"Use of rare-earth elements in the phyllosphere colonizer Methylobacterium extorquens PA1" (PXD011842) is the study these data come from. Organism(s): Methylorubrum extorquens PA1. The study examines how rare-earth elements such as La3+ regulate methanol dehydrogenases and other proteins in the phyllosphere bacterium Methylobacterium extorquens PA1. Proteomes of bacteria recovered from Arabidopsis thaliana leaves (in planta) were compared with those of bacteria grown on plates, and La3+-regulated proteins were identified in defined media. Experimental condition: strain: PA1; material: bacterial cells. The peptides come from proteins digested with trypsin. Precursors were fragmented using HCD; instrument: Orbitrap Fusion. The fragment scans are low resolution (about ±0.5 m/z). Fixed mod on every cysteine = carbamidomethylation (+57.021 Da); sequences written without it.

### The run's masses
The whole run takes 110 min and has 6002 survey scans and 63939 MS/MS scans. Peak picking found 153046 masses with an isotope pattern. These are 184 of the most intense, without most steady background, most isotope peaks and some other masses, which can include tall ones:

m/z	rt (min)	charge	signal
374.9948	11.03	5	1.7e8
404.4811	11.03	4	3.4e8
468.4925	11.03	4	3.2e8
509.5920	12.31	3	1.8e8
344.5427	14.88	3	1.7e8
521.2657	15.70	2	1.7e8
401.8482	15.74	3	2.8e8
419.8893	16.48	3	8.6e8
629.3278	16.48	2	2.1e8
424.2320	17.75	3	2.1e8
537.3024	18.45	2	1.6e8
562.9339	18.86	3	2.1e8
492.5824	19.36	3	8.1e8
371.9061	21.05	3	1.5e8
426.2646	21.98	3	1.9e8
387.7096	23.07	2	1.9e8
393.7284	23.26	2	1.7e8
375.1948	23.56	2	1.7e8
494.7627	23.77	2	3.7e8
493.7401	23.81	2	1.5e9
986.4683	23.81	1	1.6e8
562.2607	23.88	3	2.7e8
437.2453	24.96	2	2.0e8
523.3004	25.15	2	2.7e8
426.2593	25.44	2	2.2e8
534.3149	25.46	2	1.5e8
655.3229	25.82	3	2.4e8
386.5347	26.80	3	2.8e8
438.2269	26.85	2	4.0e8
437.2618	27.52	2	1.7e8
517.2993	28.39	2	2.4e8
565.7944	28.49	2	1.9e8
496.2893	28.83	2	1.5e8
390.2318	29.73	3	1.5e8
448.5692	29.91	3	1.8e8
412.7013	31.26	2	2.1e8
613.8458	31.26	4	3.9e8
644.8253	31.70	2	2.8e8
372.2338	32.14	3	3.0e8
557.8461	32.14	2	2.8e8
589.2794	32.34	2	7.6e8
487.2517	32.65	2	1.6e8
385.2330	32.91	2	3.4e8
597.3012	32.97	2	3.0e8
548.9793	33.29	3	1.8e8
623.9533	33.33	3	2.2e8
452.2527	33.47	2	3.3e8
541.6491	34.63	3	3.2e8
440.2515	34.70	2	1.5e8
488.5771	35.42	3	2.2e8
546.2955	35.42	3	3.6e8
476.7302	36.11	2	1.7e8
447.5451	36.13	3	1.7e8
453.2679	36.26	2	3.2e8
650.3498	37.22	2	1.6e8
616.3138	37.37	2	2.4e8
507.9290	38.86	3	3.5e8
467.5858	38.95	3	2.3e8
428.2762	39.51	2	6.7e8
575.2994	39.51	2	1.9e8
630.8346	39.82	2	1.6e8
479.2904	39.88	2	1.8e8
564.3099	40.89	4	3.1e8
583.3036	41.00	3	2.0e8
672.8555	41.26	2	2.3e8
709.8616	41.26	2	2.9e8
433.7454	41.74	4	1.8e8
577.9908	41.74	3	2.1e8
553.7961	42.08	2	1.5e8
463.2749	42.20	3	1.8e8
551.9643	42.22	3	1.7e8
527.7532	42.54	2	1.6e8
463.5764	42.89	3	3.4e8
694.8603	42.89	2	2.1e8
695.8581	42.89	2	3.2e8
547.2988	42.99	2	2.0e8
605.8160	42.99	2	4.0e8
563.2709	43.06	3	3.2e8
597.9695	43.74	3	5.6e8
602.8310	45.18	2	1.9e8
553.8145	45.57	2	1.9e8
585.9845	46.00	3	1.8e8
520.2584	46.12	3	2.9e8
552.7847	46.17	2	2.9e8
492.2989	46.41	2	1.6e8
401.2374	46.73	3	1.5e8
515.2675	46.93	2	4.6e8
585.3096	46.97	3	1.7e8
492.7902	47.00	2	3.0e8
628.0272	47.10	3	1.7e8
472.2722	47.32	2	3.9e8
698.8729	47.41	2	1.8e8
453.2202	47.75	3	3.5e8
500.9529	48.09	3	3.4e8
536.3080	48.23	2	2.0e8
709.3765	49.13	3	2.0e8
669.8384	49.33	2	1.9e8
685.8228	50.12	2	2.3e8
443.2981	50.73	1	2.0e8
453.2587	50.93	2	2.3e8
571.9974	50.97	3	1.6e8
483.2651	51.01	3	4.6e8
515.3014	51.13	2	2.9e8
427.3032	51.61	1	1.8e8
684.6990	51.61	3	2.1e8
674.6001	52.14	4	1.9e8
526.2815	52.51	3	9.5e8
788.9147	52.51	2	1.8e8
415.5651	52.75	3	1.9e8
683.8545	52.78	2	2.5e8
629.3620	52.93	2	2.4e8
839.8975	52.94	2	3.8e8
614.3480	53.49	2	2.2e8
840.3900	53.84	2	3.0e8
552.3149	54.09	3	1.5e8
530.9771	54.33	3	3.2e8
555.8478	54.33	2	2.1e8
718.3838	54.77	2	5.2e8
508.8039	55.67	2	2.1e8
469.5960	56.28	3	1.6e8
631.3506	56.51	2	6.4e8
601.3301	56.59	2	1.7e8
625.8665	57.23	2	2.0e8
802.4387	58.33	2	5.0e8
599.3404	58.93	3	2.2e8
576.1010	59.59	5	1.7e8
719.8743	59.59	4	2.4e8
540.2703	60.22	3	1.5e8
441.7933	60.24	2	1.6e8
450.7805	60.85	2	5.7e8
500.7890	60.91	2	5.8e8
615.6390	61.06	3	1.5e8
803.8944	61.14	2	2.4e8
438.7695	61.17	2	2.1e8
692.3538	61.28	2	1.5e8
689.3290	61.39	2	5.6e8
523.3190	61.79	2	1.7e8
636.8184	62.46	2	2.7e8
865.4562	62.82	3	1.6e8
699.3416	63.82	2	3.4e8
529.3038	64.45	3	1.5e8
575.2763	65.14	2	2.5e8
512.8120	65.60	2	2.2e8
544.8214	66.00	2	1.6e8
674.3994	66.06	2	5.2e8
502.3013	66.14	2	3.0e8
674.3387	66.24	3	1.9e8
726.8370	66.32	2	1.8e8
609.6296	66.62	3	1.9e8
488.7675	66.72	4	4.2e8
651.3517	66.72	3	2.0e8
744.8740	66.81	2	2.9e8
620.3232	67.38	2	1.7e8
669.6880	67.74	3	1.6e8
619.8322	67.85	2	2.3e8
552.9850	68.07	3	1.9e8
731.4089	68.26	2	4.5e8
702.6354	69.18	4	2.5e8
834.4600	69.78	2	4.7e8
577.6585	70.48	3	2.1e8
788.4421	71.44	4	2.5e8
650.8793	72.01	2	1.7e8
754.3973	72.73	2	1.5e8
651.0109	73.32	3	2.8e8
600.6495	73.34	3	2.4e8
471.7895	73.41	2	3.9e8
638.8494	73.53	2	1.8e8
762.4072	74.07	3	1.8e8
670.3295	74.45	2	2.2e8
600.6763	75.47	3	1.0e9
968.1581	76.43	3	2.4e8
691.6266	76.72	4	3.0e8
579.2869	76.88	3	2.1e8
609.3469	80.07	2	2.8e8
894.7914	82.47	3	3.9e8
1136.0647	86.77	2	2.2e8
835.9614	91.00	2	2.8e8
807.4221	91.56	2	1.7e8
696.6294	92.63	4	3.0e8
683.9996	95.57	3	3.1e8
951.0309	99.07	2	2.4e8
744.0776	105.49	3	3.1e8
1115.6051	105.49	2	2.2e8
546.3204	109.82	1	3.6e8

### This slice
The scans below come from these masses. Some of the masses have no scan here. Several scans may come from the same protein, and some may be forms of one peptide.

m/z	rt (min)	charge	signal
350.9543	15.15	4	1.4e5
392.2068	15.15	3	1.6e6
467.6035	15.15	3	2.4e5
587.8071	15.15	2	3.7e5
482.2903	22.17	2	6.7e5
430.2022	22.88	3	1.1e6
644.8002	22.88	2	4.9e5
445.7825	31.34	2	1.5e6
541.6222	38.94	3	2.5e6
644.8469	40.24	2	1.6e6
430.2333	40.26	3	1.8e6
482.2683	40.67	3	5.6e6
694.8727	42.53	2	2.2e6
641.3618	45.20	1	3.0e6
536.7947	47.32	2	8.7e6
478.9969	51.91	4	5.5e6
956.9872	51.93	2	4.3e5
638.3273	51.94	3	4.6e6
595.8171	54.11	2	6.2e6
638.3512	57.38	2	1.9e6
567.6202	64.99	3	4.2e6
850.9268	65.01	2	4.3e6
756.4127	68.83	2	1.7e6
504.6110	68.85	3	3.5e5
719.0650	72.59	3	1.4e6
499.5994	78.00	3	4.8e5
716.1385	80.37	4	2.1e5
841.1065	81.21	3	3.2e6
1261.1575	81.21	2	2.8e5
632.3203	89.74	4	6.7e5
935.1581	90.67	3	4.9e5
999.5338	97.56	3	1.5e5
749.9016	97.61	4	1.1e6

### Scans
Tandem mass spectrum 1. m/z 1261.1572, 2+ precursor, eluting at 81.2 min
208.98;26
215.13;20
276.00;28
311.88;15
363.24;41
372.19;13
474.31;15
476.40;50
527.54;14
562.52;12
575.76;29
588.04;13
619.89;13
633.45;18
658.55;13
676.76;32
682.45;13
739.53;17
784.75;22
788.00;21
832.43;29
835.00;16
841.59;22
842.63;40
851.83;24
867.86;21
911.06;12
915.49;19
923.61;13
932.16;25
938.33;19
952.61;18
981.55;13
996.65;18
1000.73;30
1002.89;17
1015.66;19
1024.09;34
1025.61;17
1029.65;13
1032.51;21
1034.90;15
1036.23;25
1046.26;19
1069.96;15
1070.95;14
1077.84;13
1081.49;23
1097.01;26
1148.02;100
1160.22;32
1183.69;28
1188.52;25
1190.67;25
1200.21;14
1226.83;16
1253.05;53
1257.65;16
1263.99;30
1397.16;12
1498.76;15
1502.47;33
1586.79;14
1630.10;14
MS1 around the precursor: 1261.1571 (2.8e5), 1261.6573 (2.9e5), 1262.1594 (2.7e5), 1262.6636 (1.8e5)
Best hit: VEELTRIPSETQDSFITVLSEK
ID confidence: 0.99
Peak annotations: 363.24 y3, 476.40 y4, 658.55 y6-H2O, 676.76 y6, 841.59 b7, 923.61 b16^2, 1025.61 b9, 1498.76 b13

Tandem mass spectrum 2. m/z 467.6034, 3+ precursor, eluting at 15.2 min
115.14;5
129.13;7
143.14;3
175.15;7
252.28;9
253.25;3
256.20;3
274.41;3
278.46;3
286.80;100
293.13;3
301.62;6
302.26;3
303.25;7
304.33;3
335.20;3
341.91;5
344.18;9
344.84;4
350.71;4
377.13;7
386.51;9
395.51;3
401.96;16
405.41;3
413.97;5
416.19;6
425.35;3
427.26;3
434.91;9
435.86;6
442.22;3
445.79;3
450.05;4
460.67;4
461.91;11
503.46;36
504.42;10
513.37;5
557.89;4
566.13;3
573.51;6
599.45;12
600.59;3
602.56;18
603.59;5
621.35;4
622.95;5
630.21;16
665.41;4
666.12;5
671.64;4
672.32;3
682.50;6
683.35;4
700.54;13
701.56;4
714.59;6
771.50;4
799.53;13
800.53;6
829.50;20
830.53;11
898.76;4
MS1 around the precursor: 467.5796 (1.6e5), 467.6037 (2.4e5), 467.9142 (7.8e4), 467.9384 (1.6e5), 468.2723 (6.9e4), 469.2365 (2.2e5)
Best hit: AAQREGSVVSLKR
ID confidence: 0.99
Peak annotations: 143.14 b2, 175.15 y1, 252.28 y4^2, 303.25 y2, 427.26 b4, 450.05 b9^2, 461.91 precursor-H2O^3, 503.46 y4, 504.42 y4+i, 566.13 y10^2, 602.56 y5, 603.59 y5+i, 630.21 y11^2, 700.54 b7, 799.53 b8, 800.53 b8+i

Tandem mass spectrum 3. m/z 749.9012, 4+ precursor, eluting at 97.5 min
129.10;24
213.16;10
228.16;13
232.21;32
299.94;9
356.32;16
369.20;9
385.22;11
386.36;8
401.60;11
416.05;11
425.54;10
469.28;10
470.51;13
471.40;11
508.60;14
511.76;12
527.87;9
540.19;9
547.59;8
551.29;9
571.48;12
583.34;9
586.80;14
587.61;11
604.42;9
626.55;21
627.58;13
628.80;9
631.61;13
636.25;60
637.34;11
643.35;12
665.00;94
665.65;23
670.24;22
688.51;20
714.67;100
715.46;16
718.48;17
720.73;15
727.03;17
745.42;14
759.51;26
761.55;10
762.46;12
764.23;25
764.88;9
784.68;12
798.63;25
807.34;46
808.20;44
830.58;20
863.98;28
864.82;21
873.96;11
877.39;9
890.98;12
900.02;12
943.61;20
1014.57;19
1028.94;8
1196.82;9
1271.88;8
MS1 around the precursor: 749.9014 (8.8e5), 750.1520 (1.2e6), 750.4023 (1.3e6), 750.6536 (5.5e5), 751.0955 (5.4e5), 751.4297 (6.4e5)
Best hit: VKQPSGTLSTAEAISVVGSGLALAAHFGDGR
ID confidence: 0.99
Peak annotations: 228.16 b2, 232.21 y2, 356.32 b3, 416.05 y8^2, 551.29 y5, 636.25 b13^2, 643.35 y20^3, 665.00 y14^2, 688.51 y6, 714.67 y15^2, 727.03 b15-H2O^2, 759.51 y7, 764.23 y16^2, 807.34 y17^2, 830.58 y8, 943.61 y9, 1014.57 y10, 1271.88 y13

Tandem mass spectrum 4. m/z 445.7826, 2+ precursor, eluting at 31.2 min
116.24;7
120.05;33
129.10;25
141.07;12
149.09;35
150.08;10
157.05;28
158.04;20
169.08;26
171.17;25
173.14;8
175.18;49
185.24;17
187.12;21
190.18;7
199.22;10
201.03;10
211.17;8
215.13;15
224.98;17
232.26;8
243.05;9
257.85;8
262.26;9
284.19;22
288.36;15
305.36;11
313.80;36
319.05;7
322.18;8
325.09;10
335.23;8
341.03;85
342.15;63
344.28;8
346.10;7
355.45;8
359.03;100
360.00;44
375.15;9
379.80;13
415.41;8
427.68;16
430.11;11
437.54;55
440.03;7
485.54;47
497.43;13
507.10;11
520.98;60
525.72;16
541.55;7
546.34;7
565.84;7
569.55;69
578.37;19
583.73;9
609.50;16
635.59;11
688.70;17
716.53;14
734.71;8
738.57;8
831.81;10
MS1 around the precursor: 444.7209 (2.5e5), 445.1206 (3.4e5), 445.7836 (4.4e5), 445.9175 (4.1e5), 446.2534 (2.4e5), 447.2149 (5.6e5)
Best hit: RVVTIFR
ID confidence: 0.35
Other contenders: RLSLVFR, probability 0.10
The evidence is split between these peptides.
Peak annotations under the best match: 120.05 Imm-F, 129.10 a1, 157.05 y1-H2O, 175.18 y1, 322.18 y2, 355.45 b3, 359.03 b6^2 or y6-H2O^2, 569.55 b5, 716.53 b6

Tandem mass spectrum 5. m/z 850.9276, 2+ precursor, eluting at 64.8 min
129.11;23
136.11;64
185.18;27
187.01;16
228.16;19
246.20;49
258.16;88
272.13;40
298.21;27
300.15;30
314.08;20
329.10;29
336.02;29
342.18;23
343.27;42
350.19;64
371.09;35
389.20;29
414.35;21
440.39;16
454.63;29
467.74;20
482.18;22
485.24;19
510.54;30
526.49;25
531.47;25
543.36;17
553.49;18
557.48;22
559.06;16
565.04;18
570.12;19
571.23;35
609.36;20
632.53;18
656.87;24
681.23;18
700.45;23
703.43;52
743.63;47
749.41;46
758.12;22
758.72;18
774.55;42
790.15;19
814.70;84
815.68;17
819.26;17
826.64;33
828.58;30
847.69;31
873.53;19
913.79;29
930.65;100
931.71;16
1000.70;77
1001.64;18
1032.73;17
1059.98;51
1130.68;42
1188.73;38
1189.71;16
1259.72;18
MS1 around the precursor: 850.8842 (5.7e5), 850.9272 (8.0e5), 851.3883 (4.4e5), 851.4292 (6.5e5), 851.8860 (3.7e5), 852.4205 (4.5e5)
Best hit: AADALEAEGVAATVADAR
ID confidence: 0.99
Peak annotations: 228.16 y2-H2O, 246.20 y2, 258.16 b3, 329.10 b4, 414.35 a5 or y4-H2O, 531.47 y5, 543.36 a6, 553.49 b6-H2O, 571.23 b6, 632.53 y6, 703.43 y7, 774.55 y8, 828.58 b9, 873.53 y9, 930.65 y10, 931.71 y10+i, 1059.98 y11, 1130.68 y12, 1259.72 y13

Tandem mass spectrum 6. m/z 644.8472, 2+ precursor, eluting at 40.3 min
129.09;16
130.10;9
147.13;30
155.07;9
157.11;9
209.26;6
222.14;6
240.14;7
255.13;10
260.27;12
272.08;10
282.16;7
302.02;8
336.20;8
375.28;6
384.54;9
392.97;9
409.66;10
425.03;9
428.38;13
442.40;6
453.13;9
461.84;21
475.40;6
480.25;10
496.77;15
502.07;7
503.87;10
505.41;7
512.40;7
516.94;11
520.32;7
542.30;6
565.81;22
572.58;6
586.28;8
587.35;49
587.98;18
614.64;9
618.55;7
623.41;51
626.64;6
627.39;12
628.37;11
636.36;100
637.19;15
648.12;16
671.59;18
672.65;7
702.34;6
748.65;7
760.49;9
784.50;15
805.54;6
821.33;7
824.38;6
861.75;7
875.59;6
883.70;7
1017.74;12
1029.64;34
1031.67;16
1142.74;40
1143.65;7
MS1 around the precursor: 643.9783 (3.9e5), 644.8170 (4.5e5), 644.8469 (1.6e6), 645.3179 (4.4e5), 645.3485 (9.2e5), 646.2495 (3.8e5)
Best hit: DRGVNELSSALK
ID confidence: 0.99
Peak annotations: 147.13 y1, 255.13 b2-NH3, 260.27 y2, 392.97 b7^2, 428.38 b4, 505.41 y5, 542.30 b5, 587.35 y11^2, 618.55 y6, 671.59 b6, 672.65 b6+i, 784.50 b7, 861.75 y8, 1017.74 y10, 1029.64 b10, 1142.74 b11, 1143.65 b11+i

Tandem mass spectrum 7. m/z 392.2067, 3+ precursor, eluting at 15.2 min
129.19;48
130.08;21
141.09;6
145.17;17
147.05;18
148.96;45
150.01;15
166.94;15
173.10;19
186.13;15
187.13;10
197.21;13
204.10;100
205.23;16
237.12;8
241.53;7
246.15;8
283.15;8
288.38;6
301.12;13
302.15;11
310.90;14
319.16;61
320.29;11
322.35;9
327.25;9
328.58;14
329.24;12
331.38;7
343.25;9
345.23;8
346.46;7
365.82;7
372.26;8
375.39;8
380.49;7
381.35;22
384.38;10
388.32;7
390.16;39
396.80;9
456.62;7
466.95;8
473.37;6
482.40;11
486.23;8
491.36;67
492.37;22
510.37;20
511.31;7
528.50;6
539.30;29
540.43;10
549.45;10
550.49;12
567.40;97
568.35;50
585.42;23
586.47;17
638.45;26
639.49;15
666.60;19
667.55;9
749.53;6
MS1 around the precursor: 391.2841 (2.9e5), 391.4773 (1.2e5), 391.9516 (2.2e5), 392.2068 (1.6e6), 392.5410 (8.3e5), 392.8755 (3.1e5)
Best hit: ELREGVTADGK
ID confidence: 0.99
Peak annotations: 129.19 y1-H2O, 147.05 y1, 186.13 y2-H2O, 204.10 y2, 237.12 y5-H2O^2, 246.15 y5^2, 301.12 y3-H2O, 319.16 y3, 384.38 b7-H2O^2, 390.16 y4, 466.95 y9^2, 486.23 b9^2, 491.36 y5, 492.37 y5+i

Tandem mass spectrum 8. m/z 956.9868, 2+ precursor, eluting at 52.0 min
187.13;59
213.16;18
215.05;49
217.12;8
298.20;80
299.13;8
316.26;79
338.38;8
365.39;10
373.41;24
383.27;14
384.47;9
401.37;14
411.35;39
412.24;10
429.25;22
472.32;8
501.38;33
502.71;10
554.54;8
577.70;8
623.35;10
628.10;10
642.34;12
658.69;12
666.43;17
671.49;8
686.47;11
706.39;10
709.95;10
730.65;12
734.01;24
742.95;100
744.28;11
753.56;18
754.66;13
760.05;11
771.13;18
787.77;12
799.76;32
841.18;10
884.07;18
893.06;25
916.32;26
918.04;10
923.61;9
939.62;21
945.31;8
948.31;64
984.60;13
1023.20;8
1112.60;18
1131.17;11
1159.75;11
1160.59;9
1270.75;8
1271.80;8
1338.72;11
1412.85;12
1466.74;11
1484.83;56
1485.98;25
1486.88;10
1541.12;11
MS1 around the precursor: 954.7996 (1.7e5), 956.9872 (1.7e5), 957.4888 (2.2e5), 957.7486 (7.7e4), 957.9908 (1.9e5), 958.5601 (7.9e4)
Best hit: TLTLPDLYQDHDKPEK
ID confidence: 0.99
Peak annotations: 187.13 a2, 215.05 b2, 298.20 b3-H2O, 316.26 b3, 373.41 y3, 401.37 a4, 411.35 b4-H2O, 412.24 b4-H2O+i, 429.25 b4, 501.38 y4, 623.35 b6-H2O, 742.95 y12^2, 753.56 y6, 771.13 b13^2, 799.76 y13^2, 884.07 b15^2, 948.31 precursor-H2O^2, 1159.75 y9, 1412.85 b12, 1466.74 y12-H2O, 1484.83 y12, 1485.98 y12+i

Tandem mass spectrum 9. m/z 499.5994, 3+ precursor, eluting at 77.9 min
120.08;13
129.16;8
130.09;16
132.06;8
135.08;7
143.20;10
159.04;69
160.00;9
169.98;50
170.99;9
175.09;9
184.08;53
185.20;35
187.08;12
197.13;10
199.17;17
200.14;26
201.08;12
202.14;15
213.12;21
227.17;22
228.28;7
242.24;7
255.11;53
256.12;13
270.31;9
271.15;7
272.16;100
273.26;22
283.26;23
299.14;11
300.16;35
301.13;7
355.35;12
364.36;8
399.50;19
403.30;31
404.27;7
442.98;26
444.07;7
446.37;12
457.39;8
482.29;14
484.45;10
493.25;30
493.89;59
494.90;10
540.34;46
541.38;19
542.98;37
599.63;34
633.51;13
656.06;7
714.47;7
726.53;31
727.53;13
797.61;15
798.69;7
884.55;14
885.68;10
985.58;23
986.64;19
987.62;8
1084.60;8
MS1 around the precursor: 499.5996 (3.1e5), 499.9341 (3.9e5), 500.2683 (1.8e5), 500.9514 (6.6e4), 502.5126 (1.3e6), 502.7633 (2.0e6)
Best hit: WLLVTSAWHMPR
ID confidence: 0.99
Peak annotations: 159.04 Imm-W, 175.09 y1, 202.14 y3^2, 272.16 y2, 300.16 b2, 399.50 y6^2, 403.30 y3, 404.27 y3+i, 442.98 y7^2, 484.45 a4 or y8-H2O^2, 493.25 y8^2, 540.34 y4, 541.38 y4+i, 542.98 y9^2, 599.63 y10^2, 656.06 y11^2, 726.53 y5, 727.53 y5+i, 797.61 y6, 798.69 y6+i, 884.55 y7, 985.58 y8, 1084.60 y9

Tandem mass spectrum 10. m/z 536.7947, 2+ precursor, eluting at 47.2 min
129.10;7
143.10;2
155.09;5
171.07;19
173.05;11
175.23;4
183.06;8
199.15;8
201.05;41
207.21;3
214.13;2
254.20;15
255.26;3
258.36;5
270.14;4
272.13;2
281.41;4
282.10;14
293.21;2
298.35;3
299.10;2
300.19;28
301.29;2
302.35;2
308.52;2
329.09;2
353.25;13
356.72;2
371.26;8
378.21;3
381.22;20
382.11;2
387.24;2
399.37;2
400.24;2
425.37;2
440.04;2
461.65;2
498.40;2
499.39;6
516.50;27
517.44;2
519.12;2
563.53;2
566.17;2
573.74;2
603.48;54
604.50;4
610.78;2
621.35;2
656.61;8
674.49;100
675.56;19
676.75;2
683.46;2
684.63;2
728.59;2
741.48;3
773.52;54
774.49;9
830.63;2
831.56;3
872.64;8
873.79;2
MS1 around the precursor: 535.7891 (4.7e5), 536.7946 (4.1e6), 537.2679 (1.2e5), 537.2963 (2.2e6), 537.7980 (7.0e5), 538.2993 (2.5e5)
Best hit: EAVVASPIMR
ID confidence: 0.99
Peak annotations: 173.05 a2, 175.23 y1, 183.06 b2-H2O, 201.05 b2, 282.10 b3-H2O, 300.19 b3, 371.26 a4, 381.22 b4-H2O, 382.11 b4-H2O+i, 399.37 b4, 498.40 y4-H2O, 499.39 y4-NH3, 516.50 y4, 517.44 y4+i, 603.48 y5, 604.50 y5+i, 674.49 y6, 675.56 y6+i, 773.52 y7, 774.49 y7+i, 872.64 y8, 873.79 y8+i

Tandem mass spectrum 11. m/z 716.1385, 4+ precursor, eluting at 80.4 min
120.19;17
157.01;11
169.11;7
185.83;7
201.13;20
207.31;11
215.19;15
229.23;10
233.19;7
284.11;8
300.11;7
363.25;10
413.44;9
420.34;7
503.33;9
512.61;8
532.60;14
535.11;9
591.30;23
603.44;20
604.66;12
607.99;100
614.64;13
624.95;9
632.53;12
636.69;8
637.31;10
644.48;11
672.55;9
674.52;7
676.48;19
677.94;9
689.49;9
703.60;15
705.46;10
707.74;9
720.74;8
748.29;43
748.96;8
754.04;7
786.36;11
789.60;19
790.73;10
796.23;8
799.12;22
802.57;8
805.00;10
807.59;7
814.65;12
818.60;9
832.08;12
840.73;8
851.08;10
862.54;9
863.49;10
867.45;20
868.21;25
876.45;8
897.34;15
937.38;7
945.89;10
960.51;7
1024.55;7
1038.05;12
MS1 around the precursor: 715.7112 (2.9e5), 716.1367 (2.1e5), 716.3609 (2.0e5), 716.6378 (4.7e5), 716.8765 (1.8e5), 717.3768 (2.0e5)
Best hit: IARVEELTRIPSETQDSFITVLSEK
ID confidence: 0.99
Peak annotations: 120.19 Imm-F, 363.25 y3, 535.11 b9^2, 591.30 b10^2, 607.99 b16-H2O^3 or b16-NH3^3, 674.52 b12-H2O^2, 676.48 y6, 748.29 b13^2, 748.96 y13^2, 789.60 y7 or b14-H2O^2, 862.54 b15^2, 897.34 y16^2

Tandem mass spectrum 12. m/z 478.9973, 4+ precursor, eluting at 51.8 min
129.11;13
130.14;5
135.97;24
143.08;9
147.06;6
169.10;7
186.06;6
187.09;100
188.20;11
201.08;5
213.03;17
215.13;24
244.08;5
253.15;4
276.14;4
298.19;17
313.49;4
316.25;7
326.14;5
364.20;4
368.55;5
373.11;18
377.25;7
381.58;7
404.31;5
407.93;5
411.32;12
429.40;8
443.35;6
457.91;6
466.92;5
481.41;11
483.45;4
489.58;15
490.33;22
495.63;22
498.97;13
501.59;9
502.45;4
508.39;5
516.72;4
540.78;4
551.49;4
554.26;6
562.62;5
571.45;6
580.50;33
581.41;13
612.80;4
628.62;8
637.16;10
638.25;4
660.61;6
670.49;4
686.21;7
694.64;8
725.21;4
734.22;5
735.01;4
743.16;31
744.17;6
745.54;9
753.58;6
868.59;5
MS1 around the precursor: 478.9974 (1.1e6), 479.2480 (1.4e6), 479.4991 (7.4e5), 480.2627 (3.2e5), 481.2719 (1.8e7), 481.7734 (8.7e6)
Same neutral mass as scan 8, at another charge and at about the same time. The peaks in common include that scan's b2, b3, b4, y3, y4, y6 and y12^2.
Best hit: TLTLPDLYQDHDKPEK
ID confidence: 0.99
Peak annotations: 129.11 y1-H2O, 135.97 Imm-Y, 147.06 y1, 187.09 a2, 215.13 b2, 276.14 y2, 298.19 b3-H2O, 316.25 b3, 373.11 y3, 411.32 b4-H2O, 429.40 b4, 495.63 y12^3, 498.97 y8^2, 501.59 y4, 502.45 y4+i, 580.50 y9^2, 637.16 y10^2, 743.16 y12^2, 753.58 y6, 868.59 y7

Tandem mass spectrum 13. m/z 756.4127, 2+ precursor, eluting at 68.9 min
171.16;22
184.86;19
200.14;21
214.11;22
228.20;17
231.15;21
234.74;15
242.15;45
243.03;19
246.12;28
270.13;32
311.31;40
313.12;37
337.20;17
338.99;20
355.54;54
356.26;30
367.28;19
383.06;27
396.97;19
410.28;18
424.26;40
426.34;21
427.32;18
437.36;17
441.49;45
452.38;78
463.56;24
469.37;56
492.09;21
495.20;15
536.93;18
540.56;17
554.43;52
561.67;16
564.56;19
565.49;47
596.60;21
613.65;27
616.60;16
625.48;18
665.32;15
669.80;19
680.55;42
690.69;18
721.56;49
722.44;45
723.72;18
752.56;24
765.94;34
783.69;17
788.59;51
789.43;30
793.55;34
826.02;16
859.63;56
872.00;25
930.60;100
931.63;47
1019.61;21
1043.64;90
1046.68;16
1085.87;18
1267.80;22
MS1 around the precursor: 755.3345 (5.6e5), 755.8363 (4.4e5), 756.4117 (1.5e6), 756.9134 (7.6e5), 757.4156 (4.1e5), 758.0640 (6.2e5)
Best hit: GALNIIAAGDDAAIAR
ID confidence: 0.99
Peak annotations: 214.11 a3, 228.20 y2-H2O, 242.15 b3, 246.12 y2, 356.26 b4, 452.38 b5-NH3, 469.37 b5, 554.43 a6, 564.56 b6-H2O, 565.49 b6-NH3, 616.60 y6, 625.48 a7, 788.59 y8, 789.43 y8+i, 859.63 y9, 930.60 y10, 931.63 y10+i, 1043.64 y11

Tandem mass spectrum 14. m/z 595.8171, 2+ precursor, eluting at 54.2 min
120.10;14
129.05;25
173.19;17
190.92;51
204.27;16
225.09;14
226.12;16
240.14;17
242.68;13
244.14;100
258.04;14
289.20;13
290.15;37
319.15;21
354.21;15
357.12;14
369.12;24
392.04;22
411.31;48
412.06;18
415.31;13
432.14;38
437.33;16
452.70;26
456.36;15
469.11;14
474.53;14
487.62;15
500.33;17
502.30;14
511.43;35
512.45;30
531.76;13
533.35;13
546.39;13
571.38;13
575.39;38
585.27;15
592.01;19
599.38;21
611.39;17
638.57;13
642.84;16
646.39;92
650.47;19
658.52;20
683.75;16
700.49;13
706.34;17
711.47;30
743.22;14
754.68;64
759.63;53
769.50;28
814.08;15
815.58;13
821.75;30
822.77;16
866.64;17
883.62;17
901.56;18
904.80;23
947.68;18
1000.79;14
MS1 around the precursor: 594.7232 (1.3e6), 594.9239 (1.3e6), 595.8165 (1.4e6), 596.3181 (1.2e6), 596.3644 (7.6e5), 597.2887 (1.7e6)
Best hit: GFNLIATANNR
ID confidence: 0.99
Peak annotations: 120.10 Imm-F, 289.20 y2, 319.15 b3, 415.31 b4-NH3, 432.14 b4, 456.36 y4-H2O, 474.53 y4, 575.39 y5, 599.38 b6-NH3, 646.39 y6, 700.49 b7-NH3, 759.63 y7

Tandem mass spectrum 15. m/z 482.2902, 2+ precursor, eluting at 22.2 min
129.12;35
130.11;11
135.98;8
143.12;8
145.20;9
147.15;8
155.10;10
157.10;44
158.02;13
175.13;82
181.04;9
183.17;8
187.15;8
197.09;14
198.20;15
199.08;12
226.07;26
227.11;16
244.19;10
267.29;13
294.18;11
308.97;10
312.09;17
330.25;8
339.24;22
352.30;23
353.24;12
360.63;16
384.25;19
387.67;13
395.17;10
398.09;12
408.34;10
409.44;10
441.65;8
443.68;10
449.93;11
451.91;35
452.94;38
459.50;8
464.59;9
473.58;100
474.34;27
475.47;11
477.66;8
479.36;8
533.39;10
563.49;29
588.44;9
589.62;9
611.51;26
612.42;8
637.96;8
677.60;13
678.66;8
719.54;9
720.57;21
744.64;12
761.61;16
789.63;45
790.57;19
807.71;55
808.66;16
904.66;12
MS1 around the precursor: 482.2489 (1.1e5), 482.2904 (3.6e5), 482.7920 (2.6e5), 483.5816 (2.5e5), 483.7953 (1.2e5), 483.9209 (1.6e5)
Best hit: RPVPLPER
ID confidence: 0.99
Peak annotations: 129.12 a1, 175.13 y1, 473.58 precursor-H2O^2, 563.49 b5, 611.51 y5, 612.42 y5+i, 761.61 a7, 789.63 b7, 807.71 y7, 808.66 y7+i

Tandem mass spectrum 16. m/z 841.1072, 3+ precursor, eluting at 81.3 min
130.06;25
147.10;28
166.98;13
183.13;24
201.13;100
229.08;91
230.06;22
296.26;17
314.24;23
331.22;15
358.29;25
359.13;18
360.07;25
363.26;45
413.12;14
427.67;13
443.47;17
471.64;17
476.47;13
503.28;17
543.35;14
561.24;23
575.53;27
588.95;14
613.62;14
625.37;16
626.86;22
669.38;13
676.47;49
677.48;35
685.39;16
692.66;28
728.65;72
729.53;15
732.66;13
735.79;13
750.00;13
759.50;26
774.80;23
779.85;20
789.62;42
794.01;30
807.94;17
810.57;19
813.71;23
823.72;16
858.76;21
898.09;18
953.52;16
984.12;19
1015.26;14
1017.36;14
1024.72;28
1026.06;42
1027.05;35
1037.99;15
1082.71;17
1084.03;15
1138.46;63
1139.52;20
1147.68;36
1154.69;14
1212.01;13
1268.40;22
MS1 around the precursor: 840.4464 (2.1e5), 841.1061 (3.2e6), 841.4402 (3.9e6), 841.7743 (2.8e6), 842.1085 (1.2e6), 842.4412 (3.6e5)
The same neutral mass as scan 1, at another charge and at about the same time. Recurring here: scan 1's y3, y4 and y6.
Best hit: VEELTRIPSETQDSFITVLSEK
ID confidence: 0.99
Peak annotations: 147.10 y1, 201.13 a2, 229.08 b2, 358.29 b3, 363.26 y3, 476.47 y4, 575.53 y5, 676.47 y6, 692.66 b12^2, 728.65 b6, 729.53 b6+i, 750.00 b13^2, 789.62 y7, 1026.06 y18^2, 1082.71 y19^2, 1138.46 y10, 1139.52 y10+i, 1154.69 b10, 1212.01 y21^2

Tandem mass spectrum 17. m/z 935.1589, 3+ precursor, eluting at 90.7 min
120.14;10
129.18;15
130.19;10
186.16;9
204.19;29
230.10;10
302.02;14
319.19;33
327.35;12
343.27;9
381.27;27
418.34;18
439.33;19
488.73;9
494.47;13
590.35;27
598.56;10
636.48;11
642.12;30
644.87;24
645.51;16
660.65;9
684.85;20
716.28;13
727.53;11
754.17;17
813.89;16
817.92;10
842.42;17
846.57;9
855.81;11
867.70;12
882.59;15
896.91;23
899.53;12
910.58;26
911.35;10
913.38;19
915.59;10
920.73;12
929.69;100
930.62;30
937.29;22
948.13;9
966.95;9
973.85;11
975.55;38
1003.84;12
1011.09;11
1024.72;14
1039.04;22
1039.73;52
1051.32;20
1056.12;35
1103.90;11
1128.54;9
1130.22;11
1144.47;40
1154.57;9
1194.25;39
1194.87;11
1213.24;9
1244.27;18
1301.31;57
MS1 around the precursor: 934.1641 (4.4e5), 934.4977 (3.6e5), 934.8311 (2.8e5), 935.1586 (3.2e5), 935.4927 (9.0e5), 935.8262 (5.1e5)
Best hit: no reliable match

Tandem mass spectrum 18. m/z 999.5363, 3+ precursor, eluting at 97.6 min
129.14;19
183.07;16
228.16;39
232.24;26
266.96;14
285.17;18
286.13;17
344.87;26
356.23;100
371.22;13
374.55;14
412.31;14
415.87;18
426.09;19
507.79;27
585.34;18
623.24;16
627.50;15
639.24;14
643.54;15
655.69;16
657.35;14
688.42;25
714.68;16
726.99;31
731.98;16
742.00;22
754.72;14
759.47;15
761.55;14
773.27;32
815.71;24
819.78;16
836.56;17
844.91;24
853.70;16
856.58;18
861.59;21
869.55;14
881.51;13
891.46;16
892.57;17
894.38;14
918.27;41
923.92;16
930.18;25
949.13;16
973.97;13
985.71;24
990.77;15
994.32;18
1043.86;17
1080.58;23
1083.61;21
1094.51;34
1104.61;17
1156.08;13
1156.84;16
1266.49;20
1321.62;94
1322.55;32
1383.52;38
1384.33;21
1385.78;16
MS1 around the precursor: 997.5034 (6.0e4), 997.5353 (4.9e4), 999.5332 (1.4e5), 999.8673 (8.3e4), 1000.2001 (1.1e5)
Same neutral mass as scan 3, at another charge and at about the same time. The peaks in common include that scan's b2, b3, y2, y6, y7, y8^2 and y15^2.
Best hit: VKQPSGTLSTAEAISVVGSGLALAAHFGDGR
ID confidence: 0.80
Peak annotations: 228.16 b2, 232.24 y2, 344.87 y6^2, 356.23 b3, 415.87 y8^2, 507.79 y10^2, 688.42 y6, 714.68 y15^2, 726.99 b15-H2O^2, 759.47 y7, 881.51 b9-NH3 or y28^3, 923.92 y29^3, 1321.62 y28^2, 1383.52 b29^2

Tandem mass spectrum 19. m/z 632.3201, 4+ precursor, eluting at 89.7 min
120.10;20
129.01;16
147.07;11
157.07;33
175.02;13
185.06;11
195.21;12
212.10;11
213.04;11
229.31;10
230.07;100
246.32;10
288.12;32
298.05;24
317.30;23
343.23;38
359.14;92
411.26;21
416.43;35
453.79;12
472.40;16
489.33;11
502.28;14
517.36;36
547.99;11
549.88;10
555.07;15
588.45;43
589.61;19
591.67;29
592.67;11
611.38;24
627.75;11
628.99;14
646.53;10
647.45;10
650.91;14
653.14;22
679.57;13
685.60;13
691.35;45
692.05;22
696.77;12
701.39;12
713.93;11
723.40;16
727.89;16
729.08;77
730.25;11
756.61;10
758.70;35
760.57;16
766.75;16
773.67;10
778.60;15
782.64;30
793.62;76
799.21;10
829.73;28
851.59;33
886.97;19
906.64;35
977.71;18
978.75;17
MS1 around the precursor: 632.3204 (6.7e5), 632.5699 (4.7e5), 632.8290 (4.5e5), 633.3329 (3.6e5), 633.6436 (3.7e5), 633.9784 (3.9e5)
Best hit: DNLLDAIAHGDGDKDFAGLATVAAR
ID confidence: 0.99
Peak annotations: 120.10 Imm-F, 157.07 y1-H2O, 175.02 y1, 212.10 b2-H2O, 230.07 b2, 246.32 y2, 317.30 y3, 343.23 b3, 416.43 y4, 517.36 y5, 588.45 y6, 589.61 y6+i, 591.67 y18^3, 691.35 y21^3, 696.77 y14^2, 701.39 y7, 729.08 y22^3, 758.70 y8, 782.64 y16^2, 829.73 y9

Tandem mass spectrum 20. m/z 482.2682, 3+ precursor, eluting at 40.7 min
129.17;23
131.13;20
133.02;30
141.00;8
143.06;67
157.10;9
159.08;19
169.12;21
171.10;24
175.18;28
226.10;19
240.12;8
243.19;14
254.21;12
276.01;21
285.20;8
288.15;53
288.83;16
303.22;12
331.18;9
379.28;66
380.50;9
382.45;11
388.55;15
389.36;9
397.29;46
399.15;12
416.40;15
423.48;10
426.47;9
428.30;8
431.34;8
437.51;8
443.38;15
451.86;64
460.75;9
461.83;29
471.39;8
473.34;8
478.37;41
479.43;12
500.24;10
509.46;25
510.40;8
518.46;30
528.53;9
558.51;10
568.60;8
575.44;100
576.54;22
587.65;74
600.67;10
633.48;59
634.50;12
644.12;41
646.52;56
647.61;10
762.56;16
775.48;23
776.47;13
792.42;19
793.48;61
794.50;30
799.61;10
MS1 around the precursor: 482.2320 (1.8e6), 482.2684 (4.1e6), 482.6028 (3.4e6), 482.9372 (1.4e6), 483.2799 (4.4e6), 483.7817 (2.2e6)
Compared with scan 6, the neutral mass is about 156.10 Da heavier. Recurring here: that scan's b4. Shifted by that mass: scan 6's y1 to 303.22 (y2 here), y2 to 416.40 (y3 here).
Best hit: DRGVNELSSALKR
ID confidence: 0.60
Peak annotations: 157.10 y1-H2O, 175.18 y1, 254.21 b2-H2O, 285.20 y2-H2O, 303.22 y2, 331.18 y6^2, 416.40 y3, 428.30 b4, 509.46 y9^2, 587.65 y11^2

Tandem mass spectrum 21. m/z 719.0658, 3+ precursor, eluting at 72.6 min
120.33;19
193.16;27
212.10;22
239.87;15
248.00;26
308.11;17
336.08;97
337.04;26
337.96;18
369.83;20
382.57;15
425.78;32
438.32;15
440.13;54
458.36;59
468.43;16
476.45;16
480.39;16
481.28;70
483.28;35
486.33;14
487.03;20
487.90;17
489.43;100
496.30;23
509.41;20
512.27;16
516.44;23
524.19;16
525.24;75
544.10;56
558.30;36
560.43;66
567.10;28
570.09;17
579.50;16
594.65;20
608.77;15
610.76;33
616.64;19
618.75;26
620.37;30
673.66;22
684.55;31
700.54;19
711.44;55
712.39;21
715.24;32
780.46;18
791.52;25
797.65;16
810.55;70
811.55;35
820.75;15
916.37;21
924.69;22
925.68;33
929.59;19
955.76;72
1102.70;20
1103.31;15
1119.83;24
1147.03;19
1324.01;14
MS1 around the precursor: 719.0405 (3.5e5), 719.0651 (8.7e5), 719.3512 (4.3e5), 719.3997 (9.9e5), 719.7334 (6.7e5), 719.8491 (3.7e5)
Best hit: QKIEPNPAVAAILVTEGGGYK
ID confidence: 0.99
Peak annotations: 440.13 b8^2, 481.28 y5, 489.43 b9^2, 525.24 b10^2, 560.43 b11^2, 579.50 b5-NH3, 673.66 b13^2, 711.44 y7, 712.39 y7+i, 780.46 y16^2, 810.55 y8, 811.55 y8+i, 1119.83 b11

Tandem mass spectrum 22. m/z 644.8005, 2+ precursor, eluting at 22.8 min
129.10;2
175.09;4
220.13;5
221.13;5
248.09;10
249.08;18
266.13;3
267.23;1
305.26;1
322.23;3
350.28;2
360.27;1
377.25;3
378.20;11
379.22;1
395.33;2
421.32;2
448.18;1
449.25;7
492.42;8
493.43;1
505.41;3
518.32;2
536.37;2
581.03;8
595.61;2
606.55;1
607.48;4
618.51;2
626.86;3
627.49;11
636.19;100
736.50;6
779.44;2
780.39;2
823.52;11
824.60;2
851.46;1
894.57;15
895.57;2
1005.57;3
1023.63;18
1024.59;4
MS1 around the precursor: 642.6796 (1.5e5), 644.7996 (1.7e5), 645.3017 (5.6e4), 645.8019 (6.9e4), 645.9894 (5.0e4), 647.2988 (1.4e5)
Best hit: QHEASEDAVFR
ID confidence: 0.99
Peak annotations: 249.08 b2-NH3, 266.13 b2, 322.23 y2, 377.25 b3-H2O, 378.20 b3-NH3, 379.22 b3-NH3+i, 395.33 b3, 449.25 b4-NH3, 492.42 y4, 493.43 y4+i, 536.37 b5-NH3, 581.03 y10^2, 607.48 y5, 636.19 precursor-H2O^2, 736.50 y6, 779.44 b7-H2O, 823.52 y7, 824.60 y7+i, 851.46 b8-NH3, 894.57 y8, 895.57 y8+i, 1005.57 y9-H2O, 1023.63 y9, 1024.59 y9+i

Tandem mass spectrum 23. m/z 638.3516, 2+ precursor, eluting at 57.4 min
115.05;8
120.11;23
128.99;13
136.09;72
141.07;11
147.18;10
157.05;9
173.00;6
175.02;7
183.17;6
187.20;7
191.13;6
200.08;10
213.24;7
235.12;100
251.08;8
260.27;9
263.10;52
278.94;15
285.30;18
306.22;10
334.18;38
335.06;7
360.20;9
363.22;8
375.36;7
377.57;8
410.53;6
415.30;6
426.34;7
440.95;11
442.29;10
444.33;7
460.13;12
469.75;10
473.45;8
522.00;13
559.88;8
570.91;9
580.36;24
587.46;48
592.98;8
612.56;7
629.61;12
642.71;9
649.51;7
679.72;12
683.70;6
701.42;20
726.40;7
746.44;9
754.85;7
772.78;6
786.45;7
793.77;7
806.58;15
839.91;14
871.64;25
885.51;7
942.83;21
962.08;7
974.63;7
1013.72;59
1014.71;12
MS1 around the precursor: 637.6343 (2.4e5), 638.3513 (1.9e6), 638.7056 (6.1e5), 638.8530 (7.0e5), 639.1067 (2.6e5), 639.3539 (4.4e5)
Best hit: no peptide assigned

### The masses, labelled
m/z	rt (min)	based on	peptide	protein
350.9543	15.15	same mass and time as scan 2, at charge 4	AAQREGSVVSLKR	dxs
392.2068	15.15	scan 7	ELREGVTADGK	ATPase (A0A1S1NZU5)
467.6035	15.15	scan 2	AAQREGSVVSLKR	dxs
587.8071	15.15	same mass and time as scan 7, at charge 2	ELREGVTADGK	ATPase (A0A1S1NZU5)
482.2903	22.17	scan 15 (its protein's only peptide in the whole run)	RPVPLPER	Thioesterase superfamily protein (A0A2N9ANG6) (rests on one peptide)
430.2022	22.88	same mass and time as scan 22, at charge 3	QHEASEDAVFR	DNA-binding response regulator (A0A1S1P1B5)
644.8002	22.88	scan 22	QHEASEDAVFR	DNA-binding response regulator (A0A1S1P1B5)
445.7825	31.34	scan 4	RVVTIFR (only a guess)	ATPase (A0A1S1NZU5), if the peptide is right
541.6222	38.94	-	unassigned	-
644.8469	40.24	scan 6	DRGVNELSSALK	ATPase (A0A1S1NZU5)
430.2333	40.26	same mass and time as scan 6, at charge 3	DRGVNELSSALK	ATPase (A0A1S1NZU5)
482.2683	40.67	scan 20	DRGVNELSSALKR (uncertain)	ATPase (A0A1S1NZU5), if the peptide is right
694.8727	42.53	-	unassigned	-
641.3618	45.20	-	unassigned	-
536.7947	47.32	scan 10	EAVVASPIMR	ATPase (A0A1S1NZU5)
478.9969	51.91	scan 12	TLTLPDLYQDHDKPEK	dxs
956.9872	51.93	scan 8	TLTLPDLYQDHDKPEK	dxs
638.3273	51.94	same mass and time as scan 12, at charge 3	TLTLPDLYQDHDKPEK	dxs
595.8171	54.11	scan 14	GFNLIATANNR	ATPase (A0A1S1NZU5)
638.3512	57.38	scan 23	unassigned	-
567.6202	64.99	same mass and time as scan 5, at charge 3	AADALEAEGVAATVADAR	dxs
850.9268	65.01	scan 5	AADALEAEGVAATVADAR	dxs
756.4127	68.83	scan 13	GALNIIAAGDDAAIAR	Putative NAD-binding dehydrogenase, putative 2-hydroxy-3-oxopropionate reductase (A0A2N9APH7)
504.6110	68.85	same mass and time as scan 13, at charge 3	GALNIIAAGDDAAIAR	Putative NAD-binding dehydrogenase, putative 2-hydroxy-3-oxopropionate reductase (A0A2N9APH7)
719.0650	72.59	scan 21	QKIEPNPAVAAILVTEGGGYK	DNA-binding response regulator (A0A1S1P1B5)
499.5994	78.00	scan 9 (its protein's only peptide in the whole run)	WLLVTSAWHMPR	YdcF family protein (A0AAX3WPI3) (rests on one peptide)
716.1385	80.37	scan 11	IARVEELTRIPSETQDSFITVLSEK	ATPase (A0A1S1NZU5)
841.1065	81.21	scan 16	VEELTRIPSETQDSFITVLSEK	ATPase (A0A1S1NZU5)
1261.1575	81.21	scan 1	VEELTRIPSETQDSFITVLSEK	ATPase (A0A1S1NZU5)
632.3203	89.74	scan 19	DNLLDAIAHGDGDKDFAGLATVAAR	Putative NAD-binding dehydrogenase, putative 2-hydroxy-3-oxopropionate reductase (A0A2N9APH7)
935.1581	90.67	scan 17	unassigned	-
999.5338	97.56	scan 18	VKQPSGTLSTAEAISVVGSGLALAAHFGDGR (uncertain)	ATPase (A0A1S1NZU5), if the peptide is right
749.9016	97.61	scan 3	VKQPSGTLSTAEAISVVGSGLALAAHFGDGR	ATPase (A0A1S1NZU5)

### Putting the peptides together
- Scans 1, 3, 6, 7, 10, 11, 14 and 16: 7 peptides of ATPase (BK022_25865, A0A1S1NZU5, Methylorubrum extorquens). These scans cover residues 142-151, 158-182, 198-220, 273-283 and 286-316 of its 366 residues. Scans 4, 18 and 20 may belong here too.
- Scans 2, 5, 8 and 12: 3 peptides of 1-deoxy-D-xylulose-5-phosphate synthase (dxs, A0AAX3WFW9, Methylorubrum extorquens). These scans cover residues 536-553, 607-622 and 646-658 of its 658 residues.
- Scans 13 and 19: 2 peptides of Putative NAD-binding dehydrogenase, putative 2-hydroxy-3-oxopropionate reductase (TK0001_2611, A0A2N9APH7, Methylorubrum extorquens). These scans cover residues 126-141 and 260-284 of its 288 residues.
- Scans 21 and 22: 2 peptides of DNA-binding response regulator (BK022_18935, A0A1S1P1B5, Methylorubrum extorquens). These scans cover residues 123-133 and 205-225 of its 228 residues.